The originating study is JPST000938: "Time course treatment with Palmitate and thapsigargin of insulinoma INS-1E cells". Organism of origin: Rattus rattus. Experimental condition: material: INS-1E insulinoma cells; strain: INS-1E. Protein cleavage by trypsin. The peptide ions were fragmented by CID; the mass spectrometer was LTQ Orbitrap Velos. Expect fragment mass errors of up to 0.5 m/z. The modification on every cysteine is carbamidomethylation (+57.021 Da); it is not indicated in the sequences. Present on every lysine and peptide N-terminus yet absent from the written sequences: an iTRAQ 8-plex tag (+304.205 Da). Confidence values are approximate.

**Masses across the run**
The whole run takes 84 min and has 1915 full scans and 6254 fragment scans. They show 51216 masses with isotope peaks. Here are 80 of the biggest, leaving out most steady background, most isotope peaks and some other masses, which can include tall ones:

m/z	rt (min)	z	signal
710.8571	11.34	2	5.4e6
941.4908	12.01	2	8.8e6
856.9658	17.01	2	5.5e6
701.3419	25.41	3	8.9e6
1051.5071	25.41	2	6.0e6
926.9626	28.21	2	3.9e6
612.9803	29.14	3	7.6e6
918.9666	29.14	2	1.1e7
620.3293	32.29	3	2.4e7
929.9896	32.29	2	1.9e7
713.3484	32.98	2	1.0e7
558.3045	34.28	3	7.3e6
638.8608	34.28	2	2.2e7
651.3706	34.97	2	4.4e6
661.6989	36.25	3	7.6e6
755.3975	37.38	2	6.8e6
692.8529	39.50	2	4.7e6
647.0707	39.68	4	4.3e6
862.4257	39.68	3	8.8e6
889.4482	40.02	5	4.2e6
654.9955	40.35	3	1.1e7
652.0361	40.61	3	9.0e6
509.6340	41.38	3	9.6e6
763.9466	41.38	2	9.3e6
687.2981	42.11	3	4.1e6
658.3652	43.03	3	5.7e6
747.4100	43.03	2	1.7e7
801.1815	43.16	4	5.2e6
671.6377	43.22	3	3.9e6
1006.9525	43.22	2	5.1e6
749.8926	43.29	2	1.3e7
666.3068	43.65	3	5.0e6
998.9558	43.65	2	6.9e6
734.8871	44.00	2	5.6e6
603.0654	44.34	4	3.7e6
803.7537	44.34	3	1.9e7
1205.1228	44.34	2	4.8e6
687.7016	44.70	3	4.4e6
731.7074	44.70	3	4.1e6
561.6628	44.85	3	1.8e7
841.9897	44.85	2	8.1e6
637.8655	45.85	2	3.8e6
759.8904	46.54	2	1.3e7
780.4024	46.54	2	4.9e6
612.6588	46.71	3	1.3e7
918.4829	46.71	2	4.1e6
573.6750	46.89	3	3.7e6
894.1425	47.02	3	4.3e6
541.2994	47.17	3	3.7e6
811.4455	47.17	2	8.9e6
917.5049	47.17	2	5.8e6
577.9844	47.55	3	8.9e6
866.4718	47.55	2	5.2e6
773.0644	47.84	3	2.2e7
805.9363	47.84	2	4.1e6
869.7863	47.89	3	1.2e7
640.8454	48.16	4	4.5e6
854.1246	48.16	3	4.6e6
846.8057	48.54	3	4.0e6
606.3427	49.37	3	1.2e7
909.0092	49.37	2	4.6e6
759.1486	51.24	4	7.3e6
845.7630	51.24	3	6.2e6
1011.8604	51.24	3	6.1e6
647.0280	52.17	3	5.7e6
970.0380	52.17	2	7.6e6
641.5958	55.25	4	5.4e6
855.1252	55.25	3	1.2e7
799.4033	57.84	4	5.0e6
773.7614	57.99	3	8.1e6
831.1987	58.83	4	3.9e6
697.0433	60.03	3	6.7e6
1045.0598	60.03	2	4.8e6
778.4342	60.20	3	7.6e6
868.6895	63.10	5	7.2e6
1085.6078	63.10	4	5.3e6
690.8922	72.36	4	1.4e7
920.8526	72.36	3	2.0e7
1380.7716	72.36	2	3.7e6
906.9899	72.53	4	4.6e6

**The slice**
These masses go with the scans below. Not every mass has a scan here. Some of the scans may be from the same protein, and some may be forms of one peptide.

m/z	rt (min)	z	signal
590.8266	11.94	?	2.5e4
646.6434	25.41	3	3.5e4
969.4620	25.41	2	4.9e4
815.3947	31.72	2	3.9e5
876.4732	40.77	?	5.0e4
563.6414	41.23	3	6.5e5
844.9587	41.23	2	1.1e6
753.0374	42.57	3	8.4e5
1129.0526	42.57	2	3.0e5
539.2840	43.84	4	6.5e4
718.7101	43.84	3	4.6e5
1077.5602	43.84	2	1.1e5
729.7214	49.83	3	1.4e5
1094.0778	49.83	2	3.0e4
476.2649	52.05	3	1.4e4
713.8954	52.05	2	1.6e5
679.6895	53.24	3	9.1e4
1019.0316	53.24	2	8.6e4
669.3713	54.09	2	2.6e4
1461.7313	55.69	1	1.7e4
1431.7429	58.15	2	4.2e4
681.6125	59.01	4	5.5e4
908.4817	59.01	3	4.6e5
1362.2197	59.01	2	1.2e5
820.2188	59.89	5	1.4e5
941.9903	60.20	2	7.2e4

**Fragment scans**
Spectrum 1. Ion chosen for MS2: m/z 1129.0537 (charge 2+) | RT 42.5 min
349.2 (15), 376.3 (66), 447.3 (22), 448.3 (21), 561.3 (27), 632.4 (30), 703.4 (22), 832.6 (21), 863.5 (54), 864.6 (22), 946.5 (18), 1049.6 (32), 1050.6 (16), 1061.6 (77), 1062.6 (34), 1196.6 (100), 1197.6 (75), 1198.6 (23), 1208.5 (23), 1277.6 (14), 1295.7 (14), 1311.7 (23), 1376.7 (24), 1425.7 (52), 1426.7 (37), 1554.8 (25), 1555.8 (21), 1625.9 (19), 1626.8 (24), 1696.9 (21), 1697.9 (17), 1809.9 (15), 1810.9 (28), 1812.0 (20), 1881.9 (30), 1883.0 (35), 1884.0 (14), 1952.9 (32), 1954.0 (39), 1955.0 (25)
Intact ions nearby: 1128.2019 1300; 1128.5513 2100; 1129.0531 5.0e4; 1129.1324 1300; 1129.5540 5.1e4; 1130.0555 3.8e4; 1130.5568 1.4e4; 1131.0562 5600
Assignments:
  349.2 y3 +SSR
  448.3 y4 +V
  863.5 y8
  1049.6 y10 +SV
  1196.6 y11 +F
  1311.7 y12 +D
  1425.7 y13 +N
  1554.8 y14 +E
  1625.9 y15 +A
  1696.9 y16 +A
  1810.9 y17 +N
  1881.9 y18 +A
  376.3 b1 +A
  447.3 b2 +A
  561.3 b3 +N
  632.4 b4 +A
  703.4 b5 +A
  832.6 b6 +E
  946.5 b7 +N
  1061.6 b8 +D
  1208.5 b9 +F
  1295.7 b10 +S
  1809.9 b15
  1277.6 b10-H2O
  1376.7 b11-H2O
  864.6 y8 13C
  1050.6 y10 13C
  1062.6 b8 13C
  1197.6 y11 13C
  1426.7 y13 13C
  1555.8 y14 13C
  1626.8 y15 13C
  1697.9 y16 13C
  1812.0 y17 13C
  1883.0 y18 13C
Possible sequences: {"AANAAENDFSVSQAEVSSR": "99%"}
Source protein: ATP-binding cassette sub-family F member 1 (Abcf1, Q6MG08, Rattus norvegicus)

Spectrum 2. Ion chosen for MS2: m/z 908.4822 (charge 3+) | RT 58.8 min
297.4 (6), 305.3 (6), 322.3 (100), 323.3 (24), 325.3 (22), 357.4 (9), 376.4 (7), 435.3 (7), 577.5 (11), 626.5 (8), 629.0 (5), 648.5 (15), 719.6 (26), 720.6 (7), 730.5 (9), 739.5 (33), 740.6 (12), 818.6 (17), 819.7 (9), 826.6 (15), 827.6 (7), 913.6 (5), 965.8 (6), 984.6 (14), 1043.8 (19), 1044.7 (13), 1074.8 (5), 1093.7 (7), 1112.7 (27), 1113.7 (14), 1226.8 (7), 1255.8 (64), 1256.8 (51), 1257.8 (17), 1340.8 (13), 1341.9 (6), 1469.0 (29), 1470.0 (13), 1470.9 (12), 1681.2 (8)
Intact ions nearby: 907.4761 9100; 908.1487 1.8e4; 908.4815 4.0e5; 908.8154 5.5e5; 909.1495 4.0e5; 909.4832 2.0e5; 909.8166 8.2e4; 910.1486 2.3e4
Assignments:
  322.3 y2 +FR
  435.3 y3 +I
  577.5 y5 +AA
  648.5 y6 +A
  719.6 y7 +A
  818.6 y8 +V
  1043.8 y11 +PGA
  1255.8 y13 +PD
  376.4 b1 +A
  626.5 b3 +SY
  739.5 b4 +I
  826.6 b5 +S
  913.6 b6 +S
  984.6 b7 +A
  1112.7 b8 +Q
  1340.8 b10 +LD
  1469.0 b11 +Q
  305.3 y2-NH3
  720.6 y7 13C
  740.6 b4 13C
  819.7 y8 13C
  827.6 b5 13C
  1044.7 y11 13C
  1113.7 b8 13C
  1256.8 y13 13C
  1341.9 b10 13C
  1470.0 b11 13C
Possible sequences: {"ASYISSAQLDQPDPGAVAAAAIFR": "99%"}
Source protein: Triokinase/FMN cyclase (Tkfc, Q4KLZ6, Rattus norvegicus)

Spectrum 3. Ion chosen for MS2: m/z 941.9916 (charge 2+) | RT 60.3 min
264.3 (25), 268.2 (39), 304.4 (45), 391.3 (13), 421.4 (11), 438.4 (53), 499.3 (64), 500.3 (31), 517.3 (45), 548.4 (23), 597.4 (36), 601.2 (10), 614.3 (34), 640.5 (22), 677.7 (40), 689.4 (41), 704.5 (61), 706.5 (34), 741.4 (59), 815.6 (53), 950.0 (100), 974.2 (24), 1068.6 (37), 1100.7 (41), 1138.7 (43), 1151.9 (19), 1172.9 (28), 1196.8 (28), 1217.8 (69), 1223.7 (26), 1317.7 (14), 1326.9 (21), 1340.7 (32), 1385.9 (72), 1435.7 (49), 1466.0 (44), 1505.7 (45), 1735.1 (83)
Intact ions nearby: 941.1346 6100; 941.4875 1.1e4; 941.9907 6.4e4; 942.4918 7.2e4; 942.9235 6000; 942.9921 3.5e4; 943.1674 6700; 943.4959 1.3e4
Assignments: none
Possible sequences: not identified

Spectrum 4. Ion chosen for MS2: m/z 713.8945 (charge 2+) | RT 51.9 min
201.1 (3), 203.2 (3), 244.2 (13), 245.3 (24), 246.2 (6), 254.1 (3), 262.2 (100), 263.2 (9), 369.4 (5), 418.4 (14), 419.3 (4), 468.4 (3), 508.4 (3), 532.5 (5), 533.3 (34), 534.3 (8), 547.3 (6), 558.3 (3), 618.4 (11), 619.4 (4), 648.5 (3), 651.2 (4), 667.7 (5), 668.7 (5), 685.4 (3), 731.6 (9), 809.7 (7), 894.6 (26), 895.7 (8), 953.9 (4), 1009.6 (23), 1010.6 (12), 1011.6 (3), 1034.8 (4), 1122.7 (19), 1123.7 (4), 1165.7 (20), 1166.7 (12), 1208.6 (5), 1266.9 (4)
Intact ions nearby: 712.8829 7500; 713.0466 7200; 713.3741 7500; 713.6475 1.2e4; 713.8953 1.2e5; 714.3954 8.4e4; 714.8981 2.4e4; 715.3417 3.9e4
Assignments:
  262.2 y2 +SR
  547.3 y5 +GLD
  618.4 y6 +A
  731.6 y7 +I
  894.6 y8 +Y
  1009.6 y9 +D
  418.4 b1 +I
  533.3 b2 +D
  809.7 b4 +YI
  1165.7 b8
  244.2 y2-H2O
  245.3 y2-NH3
  419.3 b1 13C
  534.3 b2 13C
  619.4 y6 13C
  895.7 y8 13C
  1010.6 y9 13C
  1166.7 b8 13C
Possible sequences: {"IDYIAGLDSR": "99%"}
Source protein: Adenine phosphoribosyltransferase (Aprt, P36972, Rattus norvegicus)

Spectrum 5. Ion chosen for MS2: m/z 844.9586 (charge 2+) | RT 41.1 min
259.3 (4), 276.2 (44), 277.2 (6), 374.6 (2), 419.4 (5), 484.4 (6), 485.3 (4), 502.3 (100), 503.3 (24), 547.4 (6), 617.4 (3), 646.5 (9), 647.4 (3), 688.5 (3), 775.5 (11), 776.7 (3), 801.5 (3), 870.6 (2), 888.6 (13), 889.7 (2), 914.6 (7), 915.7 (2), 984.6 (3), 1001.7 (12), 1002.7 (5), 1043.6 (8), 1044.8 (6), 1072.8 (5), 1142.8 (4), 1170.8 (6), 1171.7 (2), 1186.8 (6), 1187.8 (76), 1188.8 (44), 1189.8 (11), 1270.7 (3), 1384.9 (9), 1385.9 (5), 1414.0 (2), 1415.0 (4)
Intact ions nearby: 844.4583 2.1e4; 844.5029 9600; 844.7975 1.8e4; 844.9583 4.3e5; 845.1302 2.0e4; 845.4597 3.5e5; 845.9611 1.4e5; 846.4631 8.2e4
Assignments:
  276.2 y2 +TR
  502.3 y4 +PE
  617.4 y5 +D
  688.5 y6 +A
  801.5 y7 +I
  914.6 y8 +L
  1043.6 y9 +E
  1142.8 y10 +V
  1270.7 y11 +Q
  419.4 b1 +N
  547.4 b2 +Q
  646.5 b3 +V
  775.5 b4 +E
  888.6 b5 +L
  1001.7 b6 +I
  1072.8 b7 +A
  1187.8 b8 +D
  1414.0 b10 +PE
  259.3 y2-NH3
  484.4 y4-H2O
  870.6 b5-H2O
  984.6 b6-NH3
  1170.8 b8-NH3
  503.3 y4 13C
  647.4 b3 13C
  776.7 b4 13C
  889.7 b5 13C
  915.7 y8 13C
  1002.7 b6 13C
  1171.7 b8-NH3 13C
  1188.8 b8 13C
Possible sequences: {"NQVELIADPETR": "99%"}
Source protein: Polynucleotide kinase 3'-phosphatase (Pnkp, A0A0G2JUH4, Rattus norvegicus)

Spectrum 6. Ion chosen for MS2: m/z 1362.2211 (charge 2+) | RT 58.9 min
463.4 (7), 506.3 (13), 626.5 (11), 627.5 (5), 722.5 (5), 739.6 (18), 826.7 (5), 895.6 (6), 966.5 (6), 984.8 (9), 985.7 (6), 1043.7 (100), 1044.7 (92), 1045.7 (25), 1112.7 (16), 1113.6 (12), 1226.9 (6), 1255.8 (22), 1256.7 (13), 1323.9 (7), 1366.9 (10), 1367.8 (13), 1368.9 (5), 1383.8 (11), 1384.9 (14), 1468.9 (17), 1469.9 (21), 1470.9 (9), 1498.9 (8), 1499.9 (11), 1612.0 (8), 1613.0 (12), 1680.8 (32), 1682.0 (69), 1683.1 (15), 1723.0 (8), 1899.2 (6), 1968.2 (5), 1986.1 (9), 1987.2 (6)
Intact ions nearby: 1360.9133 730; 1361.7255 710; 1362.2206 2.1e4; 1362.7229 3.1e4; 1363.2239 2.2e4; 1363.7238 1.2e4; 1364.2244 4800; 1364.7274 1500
The same neutral mass as scan 2, in a different charge state and at about the same time. The peaks in common include scan 2's b3, b4, b5, b7, b8, b11, y11 and y13.
Assignments:
  506.3 y4
  1043.7 y11
  1255.8 y13 +PD
  1383.8 y14 +Q
  1498.9 y15 +D
  1612.0 y16 +L
  463.4 b2 +AS
  626.5 b3 +Y
  739.6 b4 +I
  826.7 b5 +S
  984.8 b7 +SA
  1112.7 b8 +Q
  1468.9 b11 +LDQ
  1680.8 b13 +PD
  1366.9 y14-NH3
  1723.0 y17-NH3
  1968.2 y20-NH3
  722.5 b4-NH3
  895.6 b6-H2O
  966.5 b7-H2O
  1323.9 b10-NH3
  627.5 b3 13C
  985.7 b7 13C
  1113.6 b8 13C
  1256.7 y13 13C
Possible sequences: {"ASYISSAQLDQPDPGAVAAAAIFR": "90%"}
Source protein: Triokinase/FMN cyclase (Tkfc, Q4KLZ6, Rattus norvegicus)

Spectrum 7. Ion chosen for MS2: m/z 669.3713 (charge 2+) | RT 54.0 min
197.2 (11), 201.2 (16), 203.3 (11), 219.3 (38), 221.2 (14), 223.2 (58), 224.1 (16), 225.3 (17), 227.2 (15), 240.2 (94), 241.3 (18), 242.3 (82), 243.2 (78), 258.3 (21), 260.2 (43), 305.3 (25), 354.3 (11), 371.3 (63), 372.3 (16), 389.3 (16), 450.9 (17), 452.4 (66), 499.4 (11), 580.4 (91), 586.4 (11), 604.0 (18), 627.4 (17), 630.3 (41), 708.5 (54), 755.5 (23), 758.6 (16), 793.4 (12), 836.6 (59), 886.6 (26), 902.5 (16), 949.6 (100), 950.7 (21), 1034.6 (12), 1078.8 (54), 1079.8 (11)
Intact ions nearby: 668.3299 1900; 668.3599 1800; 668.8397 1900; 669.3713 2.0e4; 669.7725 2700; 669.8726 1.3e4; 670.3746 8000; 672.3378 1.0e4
Assignments:
  260.2 y2 +QL
  389.3 y3 +E
  630.3 y5 +QL
  758.6 y6 +Q
  886.6 y7 +Q
  452.4 b1 +F
  580.4 b2 +Q
  708.5 b3 +Q
  836.6 b4 +Q
  949.6 b5 +L
  1078.8 b6 +E
  242.3 y2-H2O
  950.7 b5 13C
  1079.8 b6 13C
Possible sequences: {"FQQQLEQL": "99%"}
Source protein: Ubiquilin 2 (Ubqln2, D4AA63, Rattus norvegicus)

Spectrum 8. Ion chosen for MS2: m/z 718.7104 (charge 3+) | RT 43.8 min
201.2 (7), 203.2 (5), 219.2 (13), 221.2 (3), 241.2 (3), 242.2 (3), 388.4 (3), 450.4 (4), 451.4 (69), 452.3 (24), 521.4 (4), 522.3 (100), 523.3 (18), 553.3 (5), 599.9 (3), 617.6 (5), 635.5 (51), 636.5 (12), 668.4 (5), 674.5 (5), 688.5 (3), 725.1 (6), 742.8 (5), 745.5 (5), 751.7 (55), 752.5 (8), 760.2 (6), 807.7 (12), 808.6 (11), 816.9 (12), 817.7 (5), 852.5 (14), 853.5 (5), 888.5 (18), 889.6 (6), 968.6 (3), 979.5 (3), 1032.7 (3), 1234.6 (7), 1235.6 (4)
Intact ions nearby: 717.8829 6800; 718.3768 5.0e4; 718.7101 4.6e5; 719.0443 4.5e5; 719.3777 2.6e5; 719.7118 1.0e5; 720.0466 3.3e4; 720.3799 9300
Assignments:
  451.4 y1 +K
  522.3 y2 +A
  635.5 y3 +L
  807.7 y5 +TA
  553.3 b2 +M[Oxidation]T
  668.4 b3 +D
  888.5 b5 +GY
  1234.6 b9
  674.5 b10++ +L
  725.1 b11++ +T
  816.9 b13++ +AL
  688.5 y4-H2O
  751.7 b12-H2O++
  523.3 y2 13C
  636.5 y3 13C
  889.6 b5 13C
  1235.6 b9 13C
Possible sequences: {"M[Oxidation]TDGYSGSDLTALAK": "99%"}
Source protein: Spastin (Spast, B2RYN7, Rattus norvegicus)

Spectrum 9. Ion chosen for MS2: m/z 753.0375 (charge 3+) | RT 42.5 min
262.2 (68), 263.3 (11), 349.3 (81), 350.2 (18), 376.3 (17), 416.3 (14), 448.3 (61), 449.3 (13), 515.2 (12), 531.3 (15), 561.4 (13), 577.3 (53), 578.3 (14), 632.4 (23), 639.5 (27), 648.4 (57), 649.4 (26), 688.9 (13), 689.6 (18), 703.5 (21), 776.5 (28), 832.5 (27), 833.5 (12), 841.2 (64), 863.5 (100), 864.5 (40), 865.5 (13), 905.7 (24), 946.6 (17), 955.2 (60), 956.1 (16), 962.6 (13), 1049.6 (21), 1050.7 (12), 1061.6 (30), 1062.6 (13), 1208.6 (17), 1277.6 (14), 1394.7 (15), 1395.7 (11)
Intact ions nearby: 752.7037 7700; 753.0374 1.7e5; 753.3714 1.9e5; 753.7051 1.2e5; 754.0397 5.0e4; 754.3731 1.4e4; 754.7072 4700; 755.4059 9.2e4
The same neutral mass as scan 1, at another charge and at about the same time. Recurring here: scan 1's b6, b7, b8, b9, y3, y4, y8 and y10.
Assignments:
  262.2 y2 +SR
  349.3 y3 +S
  448.3 y4 +V
  577.3 y5 +E
  648.4 y6 +A
  776.5 y7 +Q
  863.5 y8 +S
  962.6 y9 +V
  1049.6 y10 +S
  376.3 b1 +A
  561.4 b3 +AN
  632.4 b4 +A
  703.5 b5 +A
  832.5 b6 +E
  946.6 b7 +N
  1061.6 b8 +D
  531.3 b8++
  1208.6 b9 +F
  1394.7 b11 +SV
  841.2 b14++ +SQA
  955.2 b16++ +EV
  639.5 b10-H2O++
  688.9 b11-H2O++
  905.7 b15++ or y17++
  350.2 y3 13C
  449.3 y4 13C
  578.3 y5 13C
  649.4 y6 13C
  833.5 b6 13C
  864.5 y8 13C
  1050.7 y10 13C
  1062.6 b8 13C
  1395.7 b11 13C
Possible sequences: {"AANAAENDFSVSQAEVSSR": "99%"}
Source protein: ATP-binding cassette sub-family F member 1 (Abcf1, Q6MG08, Rattus norvegicus)

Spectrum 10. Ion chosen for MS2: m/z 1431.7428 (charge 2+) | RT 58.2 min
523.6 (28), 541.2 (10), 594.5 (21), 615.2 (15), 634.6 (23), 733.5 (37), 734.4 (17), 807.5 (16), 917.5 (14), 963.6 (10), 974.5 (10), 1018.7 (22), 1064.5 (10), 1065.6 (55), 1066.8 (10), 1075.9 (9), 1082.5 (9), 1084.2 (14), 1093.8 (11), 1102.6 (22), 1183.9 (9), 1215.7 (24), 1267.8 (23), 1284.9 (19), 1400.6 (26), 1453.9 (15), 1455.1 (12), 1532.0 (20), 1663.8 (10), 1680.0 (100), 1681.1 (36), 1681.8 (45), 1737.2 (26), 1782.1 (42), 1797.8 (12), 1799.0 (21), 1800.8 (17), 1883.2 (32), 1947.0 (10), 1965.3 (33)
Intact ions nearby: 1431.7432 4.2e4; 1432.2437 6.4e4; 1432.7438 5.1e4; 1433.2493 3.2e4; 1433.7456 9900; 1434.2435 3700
Assignments:
  1267.8 y11
  1453.9 y13 +SV
  1680.0 y15 +PE
  733.5 b4
  1082.5 b7 +TM[Oxidation]T
  1183.9 b8 +T
  963.6 b6-H2O
  1064.5 b7-H2O
  634.6 b3 or y11++
  1065.6 y9 or y19++
  734.4 b4 13C
  1455.1 y13 13C
  1681.1 y15 13C
Possible sequences: {"SLEVTM[Oxidation]TTPESVSDFYTLPVGIR": "90%"}
Source protein: Beta-glucuronidase (Gusb, P06760, Rattus norvegicus)

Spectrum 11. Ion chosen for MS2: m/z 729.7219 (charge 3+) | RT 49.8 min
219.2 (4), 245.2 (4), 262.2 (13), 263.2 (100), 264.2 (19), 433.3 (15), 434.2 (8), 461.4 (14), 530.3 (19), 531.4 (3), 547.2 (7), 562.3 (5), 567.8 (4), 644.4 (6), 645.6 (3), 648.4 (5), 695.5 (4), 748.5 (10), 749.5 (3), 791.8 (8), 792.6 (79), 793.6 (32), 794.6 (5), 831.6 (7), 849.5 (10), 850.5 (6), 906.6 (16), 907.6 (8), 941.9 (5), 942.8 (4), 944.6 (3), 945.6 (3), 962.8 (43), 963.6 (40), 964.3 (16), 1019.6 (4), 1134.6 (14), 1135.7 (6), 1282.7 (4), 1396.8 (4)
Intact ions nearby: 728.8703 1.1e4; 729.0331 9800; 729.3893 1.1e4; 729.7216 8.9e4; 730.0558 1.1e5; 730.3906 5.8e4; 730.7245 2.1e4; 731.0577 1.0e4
Assignments:
  263.2 y2 +PF
  695.5 y3 +K
  792.6 y4 +P
  906.6 y5 +N
  433.3 b1 +Q
  562.3 b2 +E
  748.5 b4 +GE
  849.5 b5 +T
  1019.6 b7 +IG
  1134.6 b8 +D
  567.8 b8++
  962.8 b12++
  245.2 y2-H2O
  831.6 b5-H2O
  944.6 b6-H2O
  749.5 b4 13C
  793.6 y4 13C
  850.5 b5 13C
  907.6 y5 13C
  1135.7 b8 13C
Possible sequences: {"QEGETIGDFNPKPF": "99%"}
Source protein: Secretion regulating guanine nucleotide exchange factor (Sergef, D3ZN16, Rattus norvegicus)

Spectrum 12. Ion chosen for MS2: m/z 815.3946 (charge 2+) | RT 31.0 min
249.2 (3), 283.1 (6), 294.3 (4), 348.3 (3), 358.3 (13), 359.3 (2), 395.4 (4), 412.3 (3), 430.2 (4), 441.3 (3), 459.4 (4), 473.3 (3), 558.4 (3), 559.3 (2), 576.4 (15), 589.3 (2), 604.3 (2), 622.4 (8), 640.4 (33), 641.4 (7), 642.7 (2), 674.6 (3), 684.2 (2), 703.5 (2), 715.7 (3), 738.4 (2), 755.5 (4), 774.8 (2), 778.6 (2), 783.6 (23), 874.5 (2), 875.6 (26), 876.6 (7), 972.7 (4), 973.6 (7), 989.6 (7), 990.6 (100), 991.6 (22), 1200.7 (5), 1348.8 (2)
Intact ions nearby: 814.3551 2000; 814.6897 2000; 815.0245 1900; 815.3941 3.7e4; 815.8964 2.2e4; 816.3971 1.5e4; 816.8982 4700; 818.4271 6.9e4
Assignments:
  283.1 y2 +TY
  430.2 y3 +M[Oxidation]
  640.4 y5 +PL
  755.5 y6 +D
  703.5 b3 +RQN
  875.6 b5 +GD
  990.6 b6 +D
  1200.7 b8 +PL
  412.3 y3-H2O
  622.4 y5-H2O
  576.4 y10-H2O++
  972.7 b6-H2O
  973.6 b6-NH3
  641.4 y5 13C
  876.6 b5 13C
  991.6 b6 13C
Possible sequences: {"RQNGDDPLM[Oxidation]TY": "99%"}
Source protein: Prelamin-A/C (Lmna, P48679, Rattus norvegicus)

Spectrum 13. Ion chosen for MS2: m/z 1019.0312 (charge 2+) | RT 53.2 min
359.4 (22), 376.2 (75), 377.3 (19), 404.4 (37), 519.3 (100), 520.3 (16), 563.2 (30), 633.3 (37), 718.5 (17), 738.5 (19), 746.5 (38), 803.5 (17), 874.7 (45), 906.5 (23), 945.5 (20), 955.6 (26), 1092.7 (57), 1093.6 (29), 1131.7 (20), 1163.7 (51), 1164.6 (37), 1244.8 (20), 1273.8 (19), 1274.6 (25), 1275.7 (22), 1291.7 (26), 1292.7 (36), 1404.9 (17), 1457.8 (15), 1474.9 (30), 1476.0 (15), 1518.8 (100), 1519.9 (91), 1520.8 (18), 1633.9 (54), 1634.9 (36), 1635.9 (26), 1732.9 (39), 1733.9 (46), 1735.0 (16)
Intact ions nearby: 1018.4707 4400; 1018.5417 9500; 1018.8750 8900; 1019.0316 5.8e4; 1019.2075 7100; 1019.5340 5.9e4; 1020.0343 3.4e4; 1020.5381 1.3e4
Assignments:
  563.2 y4
  906.5 y7 +LTE
  1092.7 y9 +GE
  1163.7 y10 +A
  1291.7 y11 +Q
  1404.9 y12 +I
  1518.8 y13 +N
  1633.9 y14 +D
  404.4 b1 +V
  519.3 b2 +D
  633.3 b3 +N
  746.5 b4 +I
  874.7 b5 +Q
  945.5 b6 +A
  1131.7 b8 +GE
  1244.8 b9 +L
  1474.9 b11 +TE
  1273.8 y11-H2O
  1274.6 y11-NH3
  1457.8 b11-NH3
  376.2 a1
  718.5 a4
  520.3 b2 13C
  1093.6 y9 13C
  1164.6 y10 13C
  1275.7 y11-NH3 13C
  1476.0 b11 13C
  1519.9 y13 13C
  1634.9 y14 13C
Possible sequences: {"VDNIQAGELTEGIW[Dioxidation]R": "85%"}
Source protein: FACT complex subunit SSRP1 (Ssrp1, Q04931, Rattus norvegicus)

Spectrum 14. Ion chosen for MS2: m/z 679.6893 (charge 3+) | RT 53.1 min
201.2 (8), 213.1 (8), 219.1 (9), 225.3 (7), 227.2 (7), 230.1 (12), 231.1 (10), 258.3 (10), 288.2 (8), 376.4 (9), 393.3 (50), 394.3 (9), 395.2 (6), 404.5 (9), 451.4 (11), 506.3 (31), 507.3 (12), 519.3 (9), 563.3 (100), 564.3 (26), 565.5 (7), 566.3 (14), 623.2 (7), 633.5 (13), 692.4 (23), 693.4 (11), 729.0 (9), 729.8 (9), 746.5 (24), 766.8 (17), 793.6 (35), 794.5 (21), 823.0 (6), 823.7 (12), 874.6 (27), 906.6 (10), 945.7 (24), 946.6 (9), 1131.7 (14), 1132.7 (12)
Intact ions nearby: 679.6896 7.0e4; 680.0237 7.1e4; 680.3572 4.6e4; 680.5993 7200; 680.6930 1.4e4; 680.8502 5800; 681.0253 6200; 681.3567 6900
The same neutral mass as scan 13, at another charge and at about the same time. Recurring here: scan 13's b2, b3, b4, b5, b6, b8, y4 and y7.
Assignments:
  393.3 y2 +W[Dioxidation]R
  506.3 y3 +I
  563.3 y4 +G
  692.4 y5 +E
  793.6 y6 +T
  906.6 y7 +L
  404.5 b1 +V
  519.3 b2 +D
  633.5 b3 +N
  746.5 b4 +I
  874.6 b5 +Q
  945.7 b6 +A
  1131.7 b8 +GE
  566.3 b8++
  623.2 b9++ +L
  766.8 b12++ +TEG
  823.0 b13++ +I
  729.0 b11-H2O++
  376.4 a1 or y2-NH3
  394.3 y2 13C
  507.3 y3 13C
  564.3 y4 13C
  693.4 y5 13C
  794.5 y6 13C
  946.6 b6 13C
  1132.7 b8 13C
Possible sequences: {"VDNIQAGELTEGIW[Dioxidation]R": "90%"}
Source protein: FACT complex subunit SSRP1 (Ssrp1, Q04931, Rattus norvegicus)

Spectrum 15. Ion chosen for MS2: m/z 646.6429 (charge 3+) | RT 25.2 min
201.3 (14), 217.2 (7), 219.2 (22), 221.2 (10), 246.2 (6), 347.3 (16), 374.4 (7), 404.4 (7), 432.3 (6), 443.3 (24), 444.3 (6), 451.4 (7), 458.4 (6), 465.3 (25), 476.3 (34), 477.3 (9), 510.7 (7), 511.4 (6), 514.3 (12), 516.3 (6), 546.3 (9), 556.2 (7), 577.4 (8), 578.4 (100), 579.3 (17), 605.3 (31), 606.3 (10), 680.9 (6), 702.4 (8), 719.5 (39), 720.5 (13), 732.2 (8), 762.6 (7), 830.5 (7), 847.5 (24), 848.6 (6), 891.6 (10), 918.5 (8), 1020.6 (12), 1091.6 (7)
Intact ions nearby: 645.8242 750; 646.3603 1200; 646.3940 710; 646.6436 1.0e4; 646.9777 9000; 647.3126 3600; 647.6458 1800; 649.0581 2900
Assignments:
  246.2 y2 +AR
  347.3 y3 +T
  476.3 y4 +E
  605.3 y5 +E
  719.5 y6 +N
  847.5 y7 +Q
  918.5 y8 +A
  680.9 y12++
  465.3 b1 +C
  578.4 b2 +L
  762.6 b4 +PS
  891.6 b5 +E
  1020.6 b6 +E
  1091.6 b7 +A
  546.3 b7++
  732.2 b10++ +QNE
  458.4 y4-H2O
  702.4 y6-NH3
  830.5 y7-NH3
  477.3 y4 13C
  579.3 b2 13C
  606.3 y5 13C
  720.5 y6 13C
  848.6 y7 13C
Possible sequences: {"CLPSEEAQNEETAR": "99%"}
Source protein: WW domain-containing oxidoreductase (AABR07043897.1, A0ABK0LQK5, Rattus norvegicus)

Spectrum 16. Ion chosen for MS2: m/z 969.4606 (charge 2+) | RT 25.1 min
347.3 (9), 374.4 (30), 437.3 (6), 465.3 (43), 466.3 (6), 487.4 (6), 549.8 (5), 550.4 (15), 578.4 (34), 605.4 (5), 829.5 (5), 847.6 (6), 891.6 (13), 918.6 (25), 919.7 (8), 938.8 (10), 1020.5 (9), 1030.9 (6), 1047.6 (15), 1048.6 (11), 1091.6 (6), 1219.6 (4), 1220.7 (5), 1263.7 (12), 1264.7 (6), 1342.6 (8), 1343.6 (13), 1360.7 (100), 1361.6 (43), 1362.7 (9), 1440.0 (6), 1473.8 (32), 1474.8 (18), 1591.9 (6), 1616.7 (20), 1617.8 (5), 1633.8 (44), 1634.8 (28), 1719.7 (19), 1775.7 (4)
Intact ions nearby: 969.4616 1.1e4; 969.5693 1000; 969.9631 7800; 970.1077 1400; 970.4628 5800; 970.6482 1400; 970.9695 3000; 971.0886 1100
The same neutral mass as scan 15, in a different charge state and at about the same time. The peaks in common include scan 15's b2, b5, b6, b7, y3, y5, y7 and y8.
Assignments:
  347.3 y3 +TAR
  605.4 y5 +EE
  847.6 y7 +QN
  918.6 y8 +A
  1047.6 y9 +E
  1263.7 y11 +SE
  1360.7 y12 +P
  1473.8 y13 +L
  465.3 b1 +C
  578.4 b2 +L
  891.6 b5 +PSE
  1020.5 b6 +E
  1091.6 b7 +A
  1219.6 b8 +Q
  1591.9 b11 +NEE
  829.5 y7-H2O
  1342.6 y12-H2O
  1343.6 y12-NH3
  437.3 a1
  550.4 a2
  466.3 b1 13C
  919.7 y8 13C
  1048.6 y9 13C
  1264.7 y11 13C
  1361.6 y12 13C
  1474.8 y13 13C
Possible sequences: {"CLPSEEAQNEETAR": "99%"}
Source protein: WW domain-containing oxidoreductase (AABR07043897.1, A0ABK0LQK5, Rattus norvegicus)

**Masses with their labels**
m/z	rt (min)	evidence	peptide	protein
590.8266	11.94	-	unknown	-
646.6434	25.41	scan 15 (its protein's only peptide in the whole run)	CLPSEEAQNEETAR	WW domain-containing oxidoreductase (A0ABK0LQK5) (rests on one peptide)
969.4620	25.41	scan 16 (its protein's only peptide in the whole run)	CLPSEEAQNEETAR	WW domain-containing oxidoreductase (A0ABK0LQK5) (rests on one peptide)
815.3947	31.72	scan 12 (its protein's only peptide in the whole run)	RQNGDDPLM[Oxidation]TY	Lmna (rests on one peptide)
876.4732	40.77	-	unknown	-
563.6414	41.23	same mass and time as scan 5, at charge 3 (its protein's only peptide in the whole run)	NQVELIADPETR	Pnkp (rests on one peptide)
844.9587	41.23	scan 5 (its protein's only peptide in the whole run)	NQVELIADPETR	Pnkp (rests on one peptide)
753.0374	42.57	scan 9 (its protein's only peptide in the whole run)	AANAAENDFSVSQAEVSSR	Abcf1 (rests on one peptide)
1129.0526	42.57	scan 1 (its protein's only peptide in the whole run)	AANAAENDFSVSQAEVSSR	Abcf1 (rests on one peptide)
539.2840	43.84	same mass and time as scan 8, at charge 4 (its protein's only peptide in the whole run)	M[Oxidation]TDGYSGSDLTALAK	Spast (rests on one peptide)
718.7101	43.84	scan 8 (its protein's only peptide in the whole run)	M[Oxidation]TDGYSGSDLTALAK	Spast (rests on one peptide)
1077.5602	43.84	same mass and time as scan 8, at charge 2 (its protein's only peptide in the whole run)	M[Oxidation]TDGYSGSDLTALAK	Spast (rests on one peptide)
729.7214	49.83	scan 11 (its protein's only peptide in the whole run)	QEGETIGDFNPKPF	Sergef (rests on one peptide)
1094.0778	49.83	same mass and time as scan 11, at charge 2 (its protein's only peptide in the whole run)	QEGETIGDFNPKPF	Sergef (rests on one peptide)
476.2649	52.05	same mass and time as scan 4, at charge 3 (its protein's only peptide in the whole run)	IDYIAGLDSR	Aprt (rests on one peptide)
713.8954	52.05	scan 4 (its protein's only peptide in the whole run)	IDYIAGLDSR	Aprt (rests on one peptide)
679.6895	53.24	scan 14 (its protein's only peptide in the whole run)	VDNIQAGELTEGIW[Dioxidation]R	Ssrp1 (rests on one peptide)
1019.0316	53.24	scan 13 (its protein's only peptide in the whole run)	VDNIQAGELTEGIW[Dioxidation]R	Ssrp1 (rests on one peptide)
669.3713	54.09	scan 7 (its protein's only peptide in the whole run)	FQQQLEQL	Ubqln2 (rests on one peptide)
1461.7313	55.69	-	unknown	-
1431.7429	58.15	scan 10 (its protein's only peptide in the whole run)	SLEVTM[Oxidation]TTPESVSDFYTLPVGIR	Gusb (rests on one peptide)
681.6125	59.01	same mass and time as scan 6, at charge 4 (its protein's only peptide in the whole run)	ASYISSAQLDQPDPGAVAAAAIFR	Tkfc (rests on one peptide)
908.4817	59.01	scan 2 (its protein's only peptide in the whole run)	ASYISSAQLDQPDPGAVAAAAIFR	Tkfc (rests on one peptide)
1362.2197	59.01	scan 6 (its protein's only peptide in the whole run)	ASYISSAQLDQPDPGAVAAAAIFR	Tkfc (rests on one peptide)
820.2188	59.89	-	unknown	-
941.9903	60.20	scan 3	unknown	-